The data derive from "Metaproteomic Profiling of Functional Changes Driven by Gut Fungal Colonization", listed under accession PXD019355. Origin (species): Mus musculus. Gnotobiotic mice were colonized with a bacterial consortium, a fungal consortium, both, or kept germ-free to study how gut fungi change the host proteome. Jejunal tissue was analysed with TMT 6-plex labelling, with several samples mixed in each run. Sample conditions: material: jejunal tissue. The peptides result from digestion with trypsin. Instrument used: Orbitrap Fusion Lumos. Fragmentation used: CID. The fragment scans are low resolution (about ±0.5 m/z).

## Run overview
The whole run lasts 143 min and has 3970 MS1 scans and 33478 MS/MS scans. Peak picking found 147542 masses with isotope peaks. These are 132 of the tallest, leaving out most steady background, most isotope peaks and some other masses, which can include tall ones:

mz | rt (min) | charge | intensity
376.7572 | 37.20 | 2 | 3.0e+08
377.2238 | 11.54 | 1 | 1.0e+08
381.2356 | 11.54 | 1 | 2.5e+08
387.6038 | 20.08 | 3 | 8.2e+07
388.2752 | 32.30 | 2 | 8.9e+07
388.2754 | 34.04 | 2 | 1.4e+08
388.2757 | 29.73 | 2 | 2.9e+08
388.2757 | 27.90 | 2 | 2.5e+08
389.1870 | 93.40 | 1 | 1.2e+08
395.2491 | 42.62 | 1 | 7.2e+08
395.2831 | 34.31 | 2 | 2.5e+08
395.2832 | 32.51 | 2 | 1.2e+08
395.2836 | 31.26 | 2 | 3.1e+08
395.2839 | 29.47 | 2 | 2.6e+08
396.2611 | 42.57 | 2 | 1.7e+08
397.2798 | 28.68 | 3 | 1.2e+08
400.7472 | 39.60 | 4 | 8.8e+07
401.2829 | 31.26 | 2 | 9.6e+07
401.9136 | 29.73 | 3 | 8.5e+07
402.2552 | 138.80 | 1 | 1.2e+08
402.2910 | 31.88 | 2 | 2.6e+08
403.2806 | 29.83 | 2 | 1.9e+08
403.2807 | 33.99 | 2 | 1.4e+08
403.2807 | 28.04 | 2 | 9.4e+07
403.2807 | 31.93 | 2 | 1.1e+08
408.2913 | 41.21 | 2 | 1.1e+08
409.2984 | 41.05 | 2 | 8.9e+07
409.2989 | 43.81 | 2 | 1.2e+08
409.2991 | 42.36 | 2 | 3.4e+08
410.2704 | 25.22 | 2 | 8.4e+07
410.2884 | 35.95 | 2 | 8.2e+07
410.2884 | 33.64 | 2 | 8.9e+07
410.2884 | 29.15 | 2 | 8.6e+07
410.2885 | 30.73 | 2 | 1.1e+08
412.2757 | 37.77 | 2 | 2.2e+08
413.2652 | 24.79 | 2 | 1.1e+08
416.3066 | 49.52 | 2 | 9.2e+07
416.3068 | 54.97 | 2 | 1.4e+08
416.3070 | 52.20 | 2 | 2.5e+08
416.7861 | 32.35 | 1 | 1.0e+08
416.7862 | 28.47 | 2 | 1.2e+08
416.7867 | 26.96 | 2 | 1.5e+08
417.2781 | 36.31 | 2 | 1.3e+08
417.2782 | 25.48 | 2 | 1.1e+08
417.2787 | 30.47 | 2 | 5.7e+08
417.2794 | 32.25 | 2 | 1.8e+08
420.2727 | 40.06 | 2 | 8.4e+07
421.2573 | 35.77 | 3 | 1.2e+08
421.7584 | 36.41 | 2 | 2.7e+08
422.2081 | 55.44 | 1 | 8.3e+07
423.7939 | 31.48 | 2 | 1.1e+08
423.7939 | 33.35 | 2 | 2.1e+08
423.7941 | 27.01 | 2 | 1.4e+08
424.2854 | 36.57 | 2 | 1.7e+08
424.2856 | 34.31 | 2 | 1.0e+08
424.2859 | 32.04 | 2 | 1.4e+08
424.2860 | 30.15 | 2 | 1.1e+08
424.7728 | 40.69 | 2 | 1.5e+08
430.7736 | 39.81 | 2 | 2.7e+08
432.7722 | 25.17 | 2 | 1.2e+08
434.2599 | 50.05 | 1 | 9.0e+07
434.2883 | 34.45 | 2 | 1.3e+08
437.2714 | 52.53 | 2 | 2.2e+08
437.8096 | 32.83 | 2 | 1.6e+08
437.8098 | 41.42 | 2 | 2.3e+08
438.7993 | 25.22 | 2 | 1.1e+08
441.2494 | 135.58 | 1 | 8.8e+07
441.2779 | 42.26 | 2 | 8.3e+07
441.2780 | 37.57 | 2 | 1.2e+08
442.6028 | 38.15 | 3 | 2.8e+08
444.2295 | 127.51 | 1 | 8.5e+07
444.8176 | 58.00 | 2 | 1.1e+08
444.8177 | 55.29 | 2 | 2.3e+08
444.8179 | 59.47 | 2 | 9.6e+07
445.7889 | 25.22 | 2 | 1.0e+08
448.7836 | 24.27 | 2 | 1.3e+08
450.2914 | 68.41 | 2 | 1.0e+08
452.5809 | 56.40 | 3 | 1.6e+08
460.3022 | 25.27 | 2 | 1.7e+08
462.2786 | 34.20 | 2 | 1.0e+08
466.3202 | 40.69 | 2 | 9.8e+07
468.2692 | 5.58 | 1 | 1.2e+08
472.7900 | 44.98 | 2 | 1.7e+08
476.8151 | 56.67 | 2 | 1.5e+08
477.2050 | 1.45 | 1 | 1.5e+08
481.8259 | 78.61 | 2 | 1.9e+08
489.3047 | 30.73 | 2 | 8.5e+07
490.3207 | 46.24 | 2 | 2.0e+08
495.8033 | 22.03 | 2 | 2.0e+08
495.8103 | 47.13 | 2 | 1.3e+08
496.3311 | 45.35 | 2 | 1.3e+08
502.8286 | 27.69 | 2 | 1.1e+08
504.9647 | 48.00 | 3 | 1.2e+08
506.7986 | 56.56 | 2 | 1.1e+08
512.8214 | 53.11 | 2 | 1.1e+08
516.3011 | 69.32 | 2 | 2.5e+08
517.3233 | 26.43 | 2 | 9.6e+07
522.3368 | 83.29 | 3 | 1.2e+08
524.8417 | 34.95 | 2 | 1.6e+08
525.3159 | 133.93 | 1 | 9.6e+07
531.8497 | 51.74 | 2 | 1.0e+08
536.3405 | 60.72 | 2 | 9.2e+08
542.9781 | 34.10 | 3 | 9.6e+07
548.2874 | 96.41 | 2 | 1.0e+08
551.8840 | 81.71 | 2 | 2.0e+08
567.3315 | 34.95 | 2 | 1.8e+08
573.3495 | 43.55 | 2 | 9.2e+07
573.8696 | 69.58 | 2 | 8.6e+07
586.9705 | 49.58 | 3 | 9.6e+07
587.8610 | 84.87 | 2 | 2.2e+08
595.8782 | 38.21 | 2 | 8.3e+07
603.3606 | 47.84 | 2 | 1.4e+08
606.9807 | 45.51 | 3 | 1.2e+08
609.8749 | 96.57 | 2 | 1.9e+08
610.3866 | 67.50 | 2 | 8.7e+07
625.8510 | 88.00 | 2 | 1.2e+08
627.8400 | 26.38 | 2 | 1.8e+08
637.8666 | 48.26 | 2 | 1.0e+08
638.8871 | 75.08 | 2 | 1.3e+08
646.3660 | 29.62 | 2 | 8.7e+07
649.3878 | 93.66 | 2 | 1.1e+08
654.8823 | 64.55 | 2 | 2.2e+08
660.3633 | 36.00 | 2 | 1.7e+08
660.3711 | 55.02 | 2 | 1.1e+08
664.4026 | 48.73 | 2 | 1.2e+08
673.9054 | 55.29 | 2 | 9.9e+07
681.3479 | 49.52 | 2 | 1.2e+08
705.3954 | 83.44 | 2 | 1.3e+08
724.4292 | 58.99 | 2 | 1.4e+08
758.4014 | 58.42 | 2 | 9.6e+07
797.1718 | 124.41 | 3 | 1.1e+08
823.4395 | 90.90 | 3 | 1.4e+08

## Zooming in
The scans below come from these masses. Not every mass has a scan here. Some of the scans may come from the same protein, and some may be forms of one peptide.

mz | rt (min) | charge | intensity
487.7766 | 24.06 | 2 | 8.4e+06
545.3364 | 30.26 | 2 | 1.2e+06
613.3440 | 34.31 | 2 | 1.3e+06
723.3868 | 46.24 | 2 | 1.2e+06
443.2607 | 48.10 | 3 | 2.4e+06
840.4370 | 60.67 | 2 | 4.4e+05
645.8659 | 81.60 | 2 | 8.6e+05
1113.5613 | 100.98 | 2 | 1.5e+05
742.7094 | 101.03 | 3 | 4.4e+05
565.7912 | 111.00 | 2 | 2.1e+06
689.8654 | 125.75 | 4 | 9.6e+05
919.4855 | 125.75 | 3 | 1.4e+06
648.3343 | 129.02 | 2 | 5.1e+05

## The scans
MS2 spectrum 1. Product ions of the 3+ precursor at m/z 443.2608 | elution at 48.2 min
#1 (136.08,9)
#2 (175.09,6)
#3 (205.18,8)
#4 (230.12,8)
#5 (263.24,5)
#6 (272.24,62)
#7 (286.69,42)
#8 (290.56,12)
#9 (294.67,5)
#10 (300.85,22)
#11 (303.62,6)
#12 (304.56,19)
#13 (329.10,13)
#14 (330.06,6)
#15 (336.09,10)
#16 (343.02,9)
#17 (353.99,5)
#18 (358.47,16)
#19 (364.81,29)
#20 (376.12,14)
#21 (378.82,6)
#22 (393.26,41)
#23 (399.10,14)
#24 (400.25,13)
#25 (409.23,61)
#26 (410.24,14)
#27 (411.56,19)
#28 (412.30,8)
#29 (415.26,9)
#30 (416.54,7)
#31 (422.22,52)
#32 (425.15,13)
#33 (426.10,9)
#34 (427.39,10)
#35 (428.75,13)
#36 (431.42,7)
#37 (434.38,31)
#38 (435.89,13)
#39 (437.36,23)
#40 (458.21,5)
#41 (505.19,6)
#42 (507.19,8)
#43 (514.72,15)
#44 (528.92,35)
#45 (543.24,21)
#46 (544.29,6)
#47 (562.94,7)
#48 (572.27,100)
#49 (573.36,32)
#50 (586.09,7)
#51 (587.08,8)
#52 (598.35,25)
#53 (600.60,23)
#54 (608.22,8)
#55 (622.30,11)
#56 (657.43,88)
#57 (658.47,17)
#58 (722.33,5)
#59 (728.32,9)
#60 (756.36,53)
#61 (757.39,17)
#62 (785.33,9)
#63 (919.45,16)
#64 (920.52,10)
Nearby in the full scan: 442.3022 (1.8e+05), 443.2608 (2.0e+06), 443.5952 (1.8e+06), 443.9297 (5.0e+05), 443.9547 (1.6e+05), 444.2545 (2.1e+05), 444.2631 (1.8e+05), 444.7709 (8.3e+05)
What each peak is: 175.09 y1 +R | 272.24 y2 +P | 409.23 y3 +H | 205.18 y3++ | 572.27 y4 +Y | 286.69 y4++ | 336.09 y5++ +V | 728.32 y6 +G | 364.81 y6++ | 785.33 y7 +G | 393.26 y7++ | 543.24 b3 +[+229.1629]-LTV | 657.43 b5 +GG | 756.36 b6 +V | 378.82 b6++ | 919.45 b7 +Y | 528.92 b8++ +H | 437.36 p-H2O+++ | 136.08 Y immonium | 410.24 y3 iso1 | 544.29 b3 iso1 | 573.36 y4 iso1 | 658.47 b5 iso1 | 757.39 b6 iso1 | 920.52 b7 iso1
First choice: [+229.1629]-LTVGGVYHPR, very high
Protein: Glutathione S-transferase 3, mitochondrial (Mgst3, Q9CPU4)

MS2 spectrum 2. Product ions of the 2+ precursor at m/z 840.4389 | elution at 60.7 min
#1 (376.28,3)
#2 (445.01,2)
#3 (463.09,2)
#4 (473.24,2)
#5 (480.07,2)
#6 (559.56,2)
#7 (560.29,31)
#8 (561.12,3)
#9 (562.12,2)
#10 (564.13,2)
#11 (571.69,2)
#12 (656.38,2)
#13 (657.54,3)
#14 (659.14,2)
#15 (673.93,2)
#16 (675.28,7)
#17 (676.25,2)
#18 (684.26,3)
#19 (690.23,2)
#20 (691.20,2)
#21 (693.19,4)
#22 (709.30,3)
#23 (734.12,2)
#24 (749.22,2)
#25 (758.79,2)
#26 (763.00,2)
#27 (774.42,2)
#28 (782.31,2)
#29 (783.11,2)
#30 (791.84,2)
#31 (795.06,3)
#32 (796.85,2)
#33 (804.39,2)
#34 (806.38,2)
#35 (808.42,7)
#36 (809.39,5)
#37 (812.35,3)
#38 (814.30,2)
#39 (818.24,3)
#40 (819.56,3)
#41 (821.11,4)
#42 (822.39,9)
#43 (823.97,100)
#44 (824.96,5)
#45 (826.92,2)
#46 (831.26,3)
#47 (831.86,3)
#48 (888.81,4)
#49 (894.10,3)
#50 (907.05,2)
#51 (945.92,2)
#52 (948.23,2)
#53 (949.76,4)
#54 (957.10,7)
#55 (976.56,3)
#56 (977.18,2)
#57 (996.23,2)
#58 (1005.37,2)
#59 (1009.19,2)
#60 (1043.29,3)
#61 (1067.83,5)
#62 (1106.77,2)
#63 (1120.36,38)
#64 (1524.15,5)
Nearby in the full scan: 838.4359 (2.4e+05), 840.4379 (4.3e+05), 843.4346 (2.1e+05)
What each peak is: 376.28 y1 +K[+229.1629] | 560.29 y3 +PS | 675.28 y4 +D | 690.23 y10++ | 684.26 b4 | 948.23 b6 +YT | 1120.36 b8 +GD | 656.38 a4 | 561.12 y3 iso1 | 676.25 y4 iso1
First choice: [+229.1629]-AYGYYTGDPSK[+229.1629], very high
Protein: Glutathione S-transferase 3, mitochondrial (Mgst3, Q9CPU4)

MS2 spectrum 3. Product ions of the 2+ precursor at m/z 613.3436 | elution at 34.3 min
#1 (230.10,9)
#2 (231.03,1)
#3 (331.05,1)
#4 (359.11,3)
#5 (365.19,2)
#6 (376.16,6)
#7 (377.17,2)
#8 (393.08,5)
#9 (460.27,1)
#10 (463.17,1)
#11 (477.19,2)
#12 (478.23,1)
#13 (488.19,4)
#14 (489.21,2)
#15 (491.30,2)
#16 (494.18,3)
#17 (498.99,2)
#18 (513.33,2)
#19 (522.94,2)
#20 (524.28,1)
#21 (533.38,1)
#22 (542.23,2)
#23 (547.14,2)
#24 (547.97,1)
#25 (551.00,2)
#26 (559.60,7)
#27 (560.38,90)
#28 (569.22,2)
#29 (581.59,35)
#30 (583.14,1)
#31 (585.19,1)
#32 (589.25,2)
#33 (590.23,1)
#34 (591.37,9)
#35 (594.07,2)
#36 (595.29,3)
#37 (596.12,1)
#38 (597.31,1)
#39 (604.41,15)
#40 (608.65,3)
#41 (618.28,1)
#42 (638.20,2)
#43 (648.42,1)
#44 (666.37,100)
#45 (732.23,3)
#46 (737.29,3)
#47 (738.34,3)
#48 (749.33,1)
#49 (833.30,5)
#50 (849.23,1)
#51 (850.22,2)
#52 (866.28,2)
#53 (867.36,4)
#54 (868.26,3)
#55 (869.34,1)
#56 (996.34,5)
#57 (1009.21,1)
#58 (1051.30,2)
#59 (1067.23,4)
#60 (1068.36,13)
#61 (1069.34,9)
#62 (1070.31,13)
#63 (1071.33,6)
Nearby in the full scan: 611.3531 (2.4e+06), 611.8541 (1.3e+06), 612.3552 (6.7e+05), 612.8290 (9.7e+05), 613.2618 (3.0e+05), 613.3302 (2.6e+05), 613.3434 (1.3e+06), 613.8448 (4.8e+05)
Compared with scan 2, the neutral mass is about 454.19 Da lighter. Recurring here: scan 2's y1 and y3. Shifted by that mass: scan 2's b6 to 494.18 (b2 here), b8 to 666.37 (b4 here).
What each peak is: 376.16 y1 +K[+229.1629] | 560.38 y3 +PS | 732.23 y5 +GD | 393.08 b1 +[+229.1629]-Y | 494.18 b2 +T | 666.37 b4 +GD | 850.22 b6 +PS | 359.11 y1-NH3 | 542.23 y3-H2O | 604.41 p-H2O++ | 377.17 y1 iso1
First choice: [+229.1629]-YTGDPSK[+229.1629], very high
Protein: Glutathione S-transferase 3, mitochondrial (Mgst3, Q9CPU4)

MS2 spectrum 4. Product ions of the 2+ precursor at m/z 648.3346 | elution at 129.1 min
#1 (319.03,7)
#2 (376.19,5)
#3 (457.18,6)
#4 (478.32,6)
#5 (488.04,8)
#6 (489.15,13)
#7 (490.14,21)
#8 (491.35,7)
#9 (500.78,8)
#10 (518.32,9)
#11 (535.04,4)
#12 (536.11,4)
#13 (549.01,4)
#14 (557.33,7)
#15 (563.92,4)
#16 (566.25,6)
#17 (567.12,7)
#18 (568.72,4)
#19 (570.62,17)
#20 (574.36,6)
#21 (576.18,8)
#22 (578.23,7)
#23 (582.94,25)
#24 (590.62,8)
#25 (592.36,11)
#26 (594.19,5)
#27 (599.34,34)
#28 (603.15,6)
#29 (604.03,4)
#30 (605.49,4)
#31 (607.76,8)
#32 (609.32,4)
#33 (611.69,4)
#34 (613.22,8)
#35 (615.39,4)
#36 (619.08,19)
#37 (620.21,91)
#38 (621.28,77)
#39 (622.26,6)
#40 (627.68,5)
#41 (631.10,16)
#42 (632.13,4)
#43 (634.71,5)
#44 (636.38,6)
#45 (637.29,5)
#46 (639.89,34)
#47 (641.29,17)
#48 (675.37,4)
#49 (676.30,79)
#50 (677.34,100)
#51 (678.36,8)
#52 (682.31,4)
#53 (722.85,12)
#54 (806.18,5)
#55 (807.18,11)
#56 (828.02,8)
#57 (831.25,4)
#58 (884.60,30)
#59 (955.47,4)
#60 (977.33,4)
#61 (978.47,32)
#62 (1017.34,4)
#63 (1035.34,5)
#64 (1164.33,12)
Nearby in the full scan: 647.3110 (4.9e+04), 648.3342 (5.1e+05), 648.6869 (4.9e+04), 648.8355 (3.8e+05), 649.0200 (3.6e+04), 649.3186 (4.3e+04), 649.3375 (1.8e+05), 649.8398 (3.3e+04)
What each peak is: no ion series assigned
First choice: unassigned

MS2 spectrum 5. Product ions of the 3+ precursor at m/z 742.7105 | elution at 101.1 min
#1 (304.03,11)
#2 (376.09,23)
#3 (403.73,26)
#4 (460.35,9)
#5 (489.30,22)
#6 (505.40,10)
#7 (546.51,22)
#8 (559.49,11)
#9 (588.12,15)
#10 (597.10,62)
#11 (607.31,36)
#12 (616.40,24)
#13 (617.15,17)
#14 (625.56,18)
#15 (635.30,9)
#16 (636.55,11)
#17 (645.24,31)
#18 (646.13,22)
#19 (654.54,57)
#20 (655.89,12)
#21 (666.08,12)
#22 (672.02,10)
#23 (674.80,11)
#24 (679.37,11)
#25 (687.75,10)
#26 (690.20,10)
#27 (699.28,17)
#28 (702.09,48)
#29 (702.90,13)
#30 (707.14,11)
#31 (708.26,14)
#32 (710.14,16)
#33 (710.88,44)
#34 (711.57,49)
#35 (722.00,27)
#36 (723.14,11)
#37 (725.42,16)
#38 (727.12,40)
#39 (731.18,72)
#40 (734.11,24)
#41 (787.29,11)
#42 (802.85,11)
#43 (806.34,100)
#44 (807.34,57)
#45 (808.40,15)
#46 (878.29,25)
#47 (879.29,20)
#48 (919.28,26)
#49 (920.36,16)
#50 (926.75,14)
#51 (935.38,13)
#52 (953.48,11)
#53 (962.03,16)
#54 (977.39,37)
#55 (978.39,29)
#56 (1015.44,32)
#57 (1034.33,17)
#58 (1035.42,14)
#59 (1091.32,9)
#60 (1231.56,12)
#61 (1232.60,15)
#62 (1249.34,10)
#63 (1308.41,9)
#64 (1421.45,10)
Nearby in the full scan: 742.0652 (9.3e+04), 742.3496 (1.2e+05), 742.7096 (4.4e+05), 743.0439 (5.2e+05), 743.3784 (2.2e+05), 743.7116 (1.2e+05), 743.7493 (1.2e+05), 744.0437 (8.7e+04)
What each peak is: 304.03 y2 +ER | 806.34 y6 | 403.73 y6++ | 919.28 y7 +L | 460.35 y7++ | 1034.33 y8 +D | 674.80 y11++ +VNT | 635.30 b3 +[+229.1629]-YLE | 878.29 b5 +DQ | 977.39 b6 +V | 1091.32 b7 +N | 597.10 b8++ +T | 654.54 b9++ +D | 710.88 b10++ +L | 962.03 b14++ | 787.29 y13-H2O++ | 645.24 b9-H2O++ | 702.09 b10-H2O++ | 607.31 a3 | 807.34 y6 iso1 | 920.36 y7 iso1 | 978.39 b6 iso1 | 1035.42 y8 iso1
First choice: [+229.1629]-YLEDQVNTDLPYEIER, very high
Protein: Phosphoenolpyruvate carboxykinase, cytosolic [GTP] (Pck1, Q9Z2V4)

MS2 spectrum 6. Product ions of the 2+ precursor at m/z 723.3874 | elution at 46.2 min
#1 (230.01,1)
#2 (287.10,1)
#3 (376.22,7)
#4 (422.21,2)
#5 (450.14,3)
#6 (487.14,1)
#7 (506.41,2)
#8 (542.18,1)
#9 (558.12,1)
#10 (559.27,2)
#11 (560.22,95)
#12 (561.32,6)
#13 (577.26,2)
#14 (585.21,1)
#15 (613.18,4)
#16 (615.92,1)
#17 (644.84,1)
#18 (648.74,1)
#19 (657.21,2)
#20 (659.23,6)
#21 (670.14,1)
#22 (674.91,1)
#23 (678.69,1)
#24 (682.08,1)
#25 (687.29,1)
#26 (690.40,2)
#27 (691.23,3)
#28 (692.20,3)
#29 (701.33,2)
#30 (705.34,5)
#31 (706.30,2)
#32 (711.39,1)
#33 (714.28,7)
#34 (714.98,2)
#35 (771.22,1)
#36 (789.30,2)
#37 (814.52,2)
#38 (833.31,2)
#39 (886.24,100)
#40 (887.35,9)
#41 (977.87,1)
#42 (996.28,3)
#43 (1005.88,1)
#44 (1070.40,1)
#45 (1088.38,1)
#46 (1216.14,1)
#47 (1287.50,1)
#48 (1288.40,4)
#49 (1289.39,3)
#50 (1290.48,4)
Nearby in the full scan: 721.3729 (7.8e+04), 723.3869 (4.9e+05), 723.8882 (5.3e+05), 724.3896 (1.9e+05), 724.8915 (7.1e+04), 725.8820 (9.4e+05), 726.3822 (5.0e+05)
Against scan 3, the neutral mass is about 220.09 Da heavier. Recurring here: scan 3's y1 and y3. Moved by the same mass: that scan's b1 to 613.18 (b3 here), b4 to 886.24 (b6 here), b6 to 1070.40 (b8 here).
What each peak is: 376.22 y1 +K[+229.1629] | 560.22 y3 +PS | 996.28 y7 | 450.14 b2 +[+229.1629]-GY | 613.18 b3 +Y | 886.24 b6 +TGD | 1070.40 b8 +PS | 561.32 y3 iso1 | 887.35 b6 iso1
First choice: [+229.1629]-GYYTGDPSK[+229.1629], very high
Protein: Glutathione S-transferase 3, mitochondrial (Mgst3, Q9CPU4)

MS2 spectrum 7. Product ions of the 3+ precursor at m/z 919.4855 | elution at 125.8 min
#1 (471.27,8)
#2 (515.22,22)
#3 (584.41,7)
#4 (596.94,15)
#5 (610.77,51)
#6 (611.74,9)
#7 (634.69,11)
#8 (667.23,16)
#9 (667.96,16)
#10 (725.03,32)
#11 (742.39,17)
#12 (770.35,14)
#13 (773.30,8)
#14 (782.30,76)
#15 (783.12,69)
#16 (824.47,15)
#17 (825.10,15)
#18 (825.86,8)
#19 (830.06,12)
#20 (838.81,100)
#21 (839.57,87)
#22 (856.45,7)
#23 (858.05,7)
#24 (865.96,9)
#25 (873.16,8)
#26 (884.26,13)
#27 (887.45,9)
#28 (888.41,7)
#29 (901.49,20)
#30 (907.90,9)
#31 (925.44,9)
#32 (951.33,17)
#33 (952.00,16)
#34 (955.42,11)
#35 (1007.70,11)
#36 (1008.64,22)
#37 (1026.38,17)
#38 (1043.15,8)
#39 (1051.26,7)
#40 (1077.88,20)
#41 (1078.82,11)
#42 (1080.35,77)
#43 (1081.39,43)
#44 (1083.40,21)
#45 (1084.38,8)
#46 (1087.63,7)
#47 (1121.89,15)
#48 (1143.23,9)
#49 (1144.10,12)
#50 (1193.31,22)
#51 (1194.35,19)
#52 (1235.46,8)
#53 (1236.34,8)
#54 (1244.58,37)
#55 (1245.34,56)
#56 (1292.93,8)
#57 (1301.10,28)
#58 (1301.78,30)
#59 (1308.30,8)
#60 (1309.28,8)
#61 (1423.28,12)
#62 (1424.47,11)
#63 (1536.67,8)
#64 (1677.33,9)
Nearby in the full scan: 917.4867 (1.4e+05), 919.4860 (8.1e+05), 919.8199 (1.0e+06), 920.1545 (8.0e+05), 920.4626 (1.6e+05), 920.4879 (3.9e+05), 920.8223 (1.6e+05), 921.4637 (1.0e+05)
What each peak is: 471.27 y4 | 584.41 y5 +L | 1080.35 y11 | 1193.31 y12 +L | 1536.67 y15 +LDD | 865.96 y17++ +GH | 901.49 y18++ +A | 1121.89 y23++ | 515.22 b3 +[+229.1629]-VAD | 770.35 b6 +ALA | 884.26 b7 +N | 955.42 b8 +A | 1026.38 b9 +A | 1083.40 b10 +G | 610.77 b11++ +H | 667.23 b12++ +L | 725.03 b13++ +D | 782.30 b14++ +D | 838.81 b15++ +L | 887.45 b16++ +P | 951.33 b18++ +GA | 1007.70 b19++ +L | 1051.26 b20++ +S | 1244.58 b24++ | 1301.10 b25++ +L | 773.30 b14-H2O++ | 1235.46 b24-H2O++ | 856.45 a7 | 742.39 y7 or a6 | 1081.39 y11 iso1 | 1084.38 b10 iso1 | 1194.35 y12 iso1
First choice: [+229.1629]-VADALANAAGHLDDLPGALSALSDLH, very high
Protein: Alpha globin 1 (Hba-a1, Q91VB8)

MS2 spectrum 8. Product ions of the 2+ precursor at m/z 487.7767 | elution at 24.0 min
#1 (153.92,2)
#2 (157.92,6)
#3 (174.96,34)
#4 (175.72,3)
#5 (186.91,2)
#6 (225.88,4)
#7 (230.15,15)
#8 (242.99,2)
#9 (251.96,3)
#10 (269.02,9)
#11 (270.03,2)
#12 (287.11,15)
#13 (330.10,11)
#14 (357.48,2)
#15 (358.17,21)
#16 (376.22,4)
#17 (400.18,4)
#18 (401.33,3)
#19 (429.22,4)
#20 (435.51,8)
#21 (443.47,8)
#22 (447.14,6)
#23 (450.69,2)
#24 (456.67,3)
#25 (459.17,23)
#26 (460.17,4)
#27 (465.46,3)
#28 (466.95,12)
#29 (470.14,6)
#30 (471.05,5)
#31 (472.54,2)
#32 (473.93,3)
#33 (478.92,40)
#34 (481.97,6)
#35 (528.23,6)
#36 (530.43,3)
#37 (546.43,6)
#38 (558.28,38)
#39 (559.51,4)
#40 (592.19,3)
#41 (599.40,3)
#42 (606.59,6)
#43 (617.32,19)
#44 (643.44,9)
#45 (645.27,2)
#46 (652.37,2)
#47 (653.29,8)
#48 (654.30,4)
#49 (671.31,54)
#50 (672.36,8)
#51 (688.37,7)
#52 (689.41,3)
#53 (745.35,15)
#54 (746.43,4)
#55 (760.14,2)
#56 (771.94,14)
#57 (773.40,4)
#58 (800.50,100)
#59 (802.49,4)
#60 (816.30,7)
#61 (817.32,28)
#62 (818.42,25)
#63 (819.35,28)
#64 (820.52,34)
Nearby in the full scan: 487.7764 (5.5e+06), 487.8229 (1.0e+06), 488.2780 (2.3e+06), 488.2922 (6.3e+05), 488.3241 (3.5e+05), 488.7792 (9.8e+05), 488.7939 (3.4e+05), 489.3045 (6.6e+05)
What each peak is: 174.96 y1 +R | 617.32 y5 | 688.37 y6 +A | 287.11 b1 +[+229.1629]-G | 358.17 b2 +A | 558.28 b4 +EA | 671.31 b5 +L | 800.50 b6 +E | 400.18 y3-NH3 | 653.29 b5-H2O | 330.10 a2 | 459.17 a3 | 478.92 p-H2O++ | 654.30 b5-H2O iso1 | 672.36 b5 iso1 | 689.41 y6 iso1
First choice: [+229.1629]-GAEALER, high
Protein: Alpha globin 1 (Hba-a1, Q91VB8)

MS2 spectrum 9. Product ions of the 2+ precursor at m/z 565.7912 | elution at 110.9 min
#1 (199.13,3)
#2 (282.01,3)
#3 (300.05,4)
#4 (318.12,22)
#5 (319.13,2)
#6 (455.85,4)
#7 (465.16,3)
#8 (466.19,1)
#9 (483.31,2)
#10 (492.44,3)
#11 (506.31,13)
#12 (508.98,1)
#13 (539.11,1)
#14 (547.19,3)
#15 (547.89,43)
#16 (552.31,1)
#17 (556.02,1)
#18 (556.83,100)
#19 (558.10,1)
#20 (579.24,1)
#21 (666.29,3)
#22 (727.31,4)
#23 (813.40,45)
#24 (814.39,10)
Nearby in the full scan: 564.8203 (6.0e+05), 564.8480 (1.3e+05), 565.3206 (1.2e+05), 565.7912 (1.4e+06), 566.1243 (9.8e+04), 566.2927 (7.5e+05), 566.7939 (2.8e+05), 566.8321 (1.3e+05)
What each peak is: 318.12 y3 +PTT | 465.16 y4 +F | 579.24 b3 +[+229.1629]-MFA | 666.29 b4 +S | 813.40 b5 +F | 300.05 y3-H2O | 556.83 p-H2O++ | 814.39 b5 iso1
First choice: [+229.1629]-MFASFPTT, moderate
Protein: Alpha globin 1 (Hba-a1, Q91VB8), if the peptide is right

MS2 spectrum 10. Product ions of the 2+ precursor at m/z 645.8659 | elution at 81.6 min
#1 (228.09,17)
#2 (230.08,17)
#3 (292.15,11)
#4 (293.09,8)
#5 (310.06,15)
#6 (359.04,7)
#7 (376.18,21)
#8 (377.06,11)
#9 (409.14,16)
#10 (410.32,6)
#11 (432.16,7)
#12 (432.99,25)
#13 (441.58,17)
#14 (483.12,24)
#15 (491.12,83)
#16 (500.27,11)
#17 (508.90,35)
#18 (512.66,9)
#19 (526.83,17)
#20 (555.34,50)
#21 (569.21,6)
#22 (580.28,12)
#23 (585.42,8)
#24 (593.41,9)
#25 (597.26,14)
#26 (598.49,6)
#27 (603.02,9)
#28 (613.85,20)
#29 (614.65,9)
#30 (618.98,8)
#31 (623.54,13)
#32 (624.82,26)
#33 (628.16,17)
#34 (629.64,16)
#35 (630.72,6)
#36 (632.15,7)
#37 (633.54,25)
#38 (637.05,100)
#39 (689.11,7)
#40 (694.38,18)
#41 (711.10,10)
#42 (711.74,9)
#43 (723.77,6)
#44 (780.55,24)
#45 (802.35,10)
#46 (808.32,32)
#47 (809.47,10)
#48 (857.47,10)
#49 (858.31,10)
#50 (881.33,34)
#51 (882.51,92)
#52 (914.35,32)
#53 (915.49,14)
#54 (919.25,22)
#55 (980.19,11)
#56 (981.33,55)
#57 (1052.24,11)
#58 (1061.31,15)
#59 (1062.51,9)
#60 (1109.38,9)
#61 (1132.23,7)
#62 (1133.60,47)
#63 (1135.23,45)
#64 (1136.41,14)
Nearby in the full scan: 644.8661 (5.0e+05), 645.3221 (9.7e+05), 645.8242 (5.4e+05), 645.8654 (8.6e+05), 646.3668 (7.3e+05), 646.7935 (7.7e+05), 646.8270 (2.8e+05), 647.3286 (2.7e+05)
What each peak is: 376.18 y1 +K[+229.1629] | 432.99 y2 +G | 580.28 y3 +F | 694.38 y4 +N | 857.47 y5 +Y | 914.35 y6 +G | 597.26 b3 +[+229.1629]-FGY | 711.10 b4 +N | 359.04 y1-NH3 | 569.21 a3 | 637.05 p-H2O++
First choice: [+229.1629]-FGYNFGK[+229.1629], very high
Protein: Phosphoenolpyruvate carboxykinase, cytosolic [GTP] (Pck1, Q9Z2V4)

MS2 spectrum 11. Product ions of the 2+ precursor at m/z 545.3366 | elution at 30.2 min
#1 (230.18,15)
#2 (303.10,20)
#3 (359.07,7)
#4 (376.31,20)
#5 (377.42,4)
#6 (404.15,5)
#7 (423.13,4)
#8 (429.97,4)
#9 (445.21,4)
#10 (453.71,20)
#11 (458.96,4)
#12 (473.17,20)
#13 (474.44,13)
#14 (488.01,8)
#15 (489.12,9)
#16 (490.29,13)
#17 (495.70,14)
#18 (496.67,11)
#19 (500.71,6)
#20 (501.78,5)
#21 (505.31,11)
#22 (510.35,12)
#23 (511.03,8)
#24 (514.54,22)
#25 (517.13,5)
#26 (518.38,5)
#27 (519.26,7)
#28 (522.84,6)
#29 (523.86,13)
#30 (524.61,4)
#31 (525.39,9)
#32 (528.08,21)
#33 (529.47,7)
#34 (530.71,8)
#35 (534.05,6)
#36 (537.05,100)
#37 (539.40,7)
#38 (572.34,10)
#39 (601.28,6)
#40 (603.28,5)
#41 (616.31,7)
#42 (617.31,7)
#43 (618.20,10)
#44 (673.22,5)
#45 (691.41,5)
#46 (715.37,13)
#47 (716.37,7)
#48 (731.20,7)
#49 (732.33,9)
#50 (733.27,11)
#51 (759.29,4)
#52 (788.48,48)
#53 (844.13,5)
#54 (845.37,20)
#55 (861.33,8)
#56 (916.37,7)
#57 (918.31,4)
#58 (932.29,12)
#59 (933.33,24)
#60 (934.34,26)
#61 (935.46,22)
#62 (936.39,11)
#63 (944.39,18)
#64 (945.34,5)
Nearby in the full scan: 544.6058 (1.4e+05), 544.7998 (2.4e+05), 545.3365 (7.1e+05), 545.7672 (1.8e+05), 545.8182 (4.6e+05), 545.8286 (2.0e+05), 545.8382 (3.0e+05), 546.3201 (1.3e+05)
What each peak is: 376.31 y1 +K[+229.1629] | 473.17 b3 +[+229.1629]-SGV | 377.42 y1 iso1
First choice: [+229.1629]-SGVGPSK[+229.1629], low

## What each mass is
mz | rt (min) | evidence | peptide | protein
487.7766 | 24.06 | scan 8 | [+229.1629]-GAEALER | Hba-a1
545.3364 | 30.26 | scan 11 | [+229.1629]-SGVGPSK[+229.1629] (only a guess) | -
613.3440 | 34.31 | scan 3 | [+229.1629]-YTGDPSK[+229.1629] | Mgst3
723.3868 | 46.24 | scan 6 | [+229.1629]-GYYTGDPSK[+229.1629] | Mgst3
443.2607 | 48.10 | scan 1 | [+229.1629]-LTVGGVYHPR | Mgst3
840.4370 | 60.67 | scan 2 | [+229.1629]-AYGYYTGDPSK[+229.1629] | Mgst3
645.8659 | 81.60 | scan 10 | [+229.1629]-FGYNFGK[+229.1629] | Pck1
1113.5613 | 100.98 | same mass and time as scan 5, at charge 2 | [+229.1629]-YLEDQVNTDLPYEIER | Pck1
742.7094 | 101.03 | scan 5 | [+229.1629]-YLEDQVNTDLPYEIER | Pck1
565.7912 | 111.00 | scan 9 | [+229.1629]-MFASFPTT (uncertain) | Hba-a1, if the peptide is right
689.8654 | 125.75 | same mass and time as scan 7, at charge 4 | [+229.1629]-VADALANAAGHLDDLPGALSALSDLH | Hba-a1
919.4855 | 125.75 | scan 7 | [+229.1629]-VADALANAAGHLDDLPGALSALSDLH | Hba-a1
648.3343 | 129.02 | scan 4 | no label | -

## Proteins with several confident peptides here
- Scans 1, 2, 3 and 6: 4 peptides of Glutathione S-transferase 3, mitochondrial (Mgst3, Q9CPU4). These scans cover residues 75-84 and 101-111 of its 153 residues.
- Scans 5 and 10: 2 peptides of Phosphoenolpyruvate carboxykinase, cytosolic [GTP] (Pck1, Q9Z2V4). These scans cover residues 486-492 and 595-610 of its 622 residues.
- Scans 7 and 8: 2 peptides of Alpha globin 1 (Hba-a1, Q91VB8). These scans cover residues 26-32 and 63-88 of its 142 residues. Scan 9 may belong here too.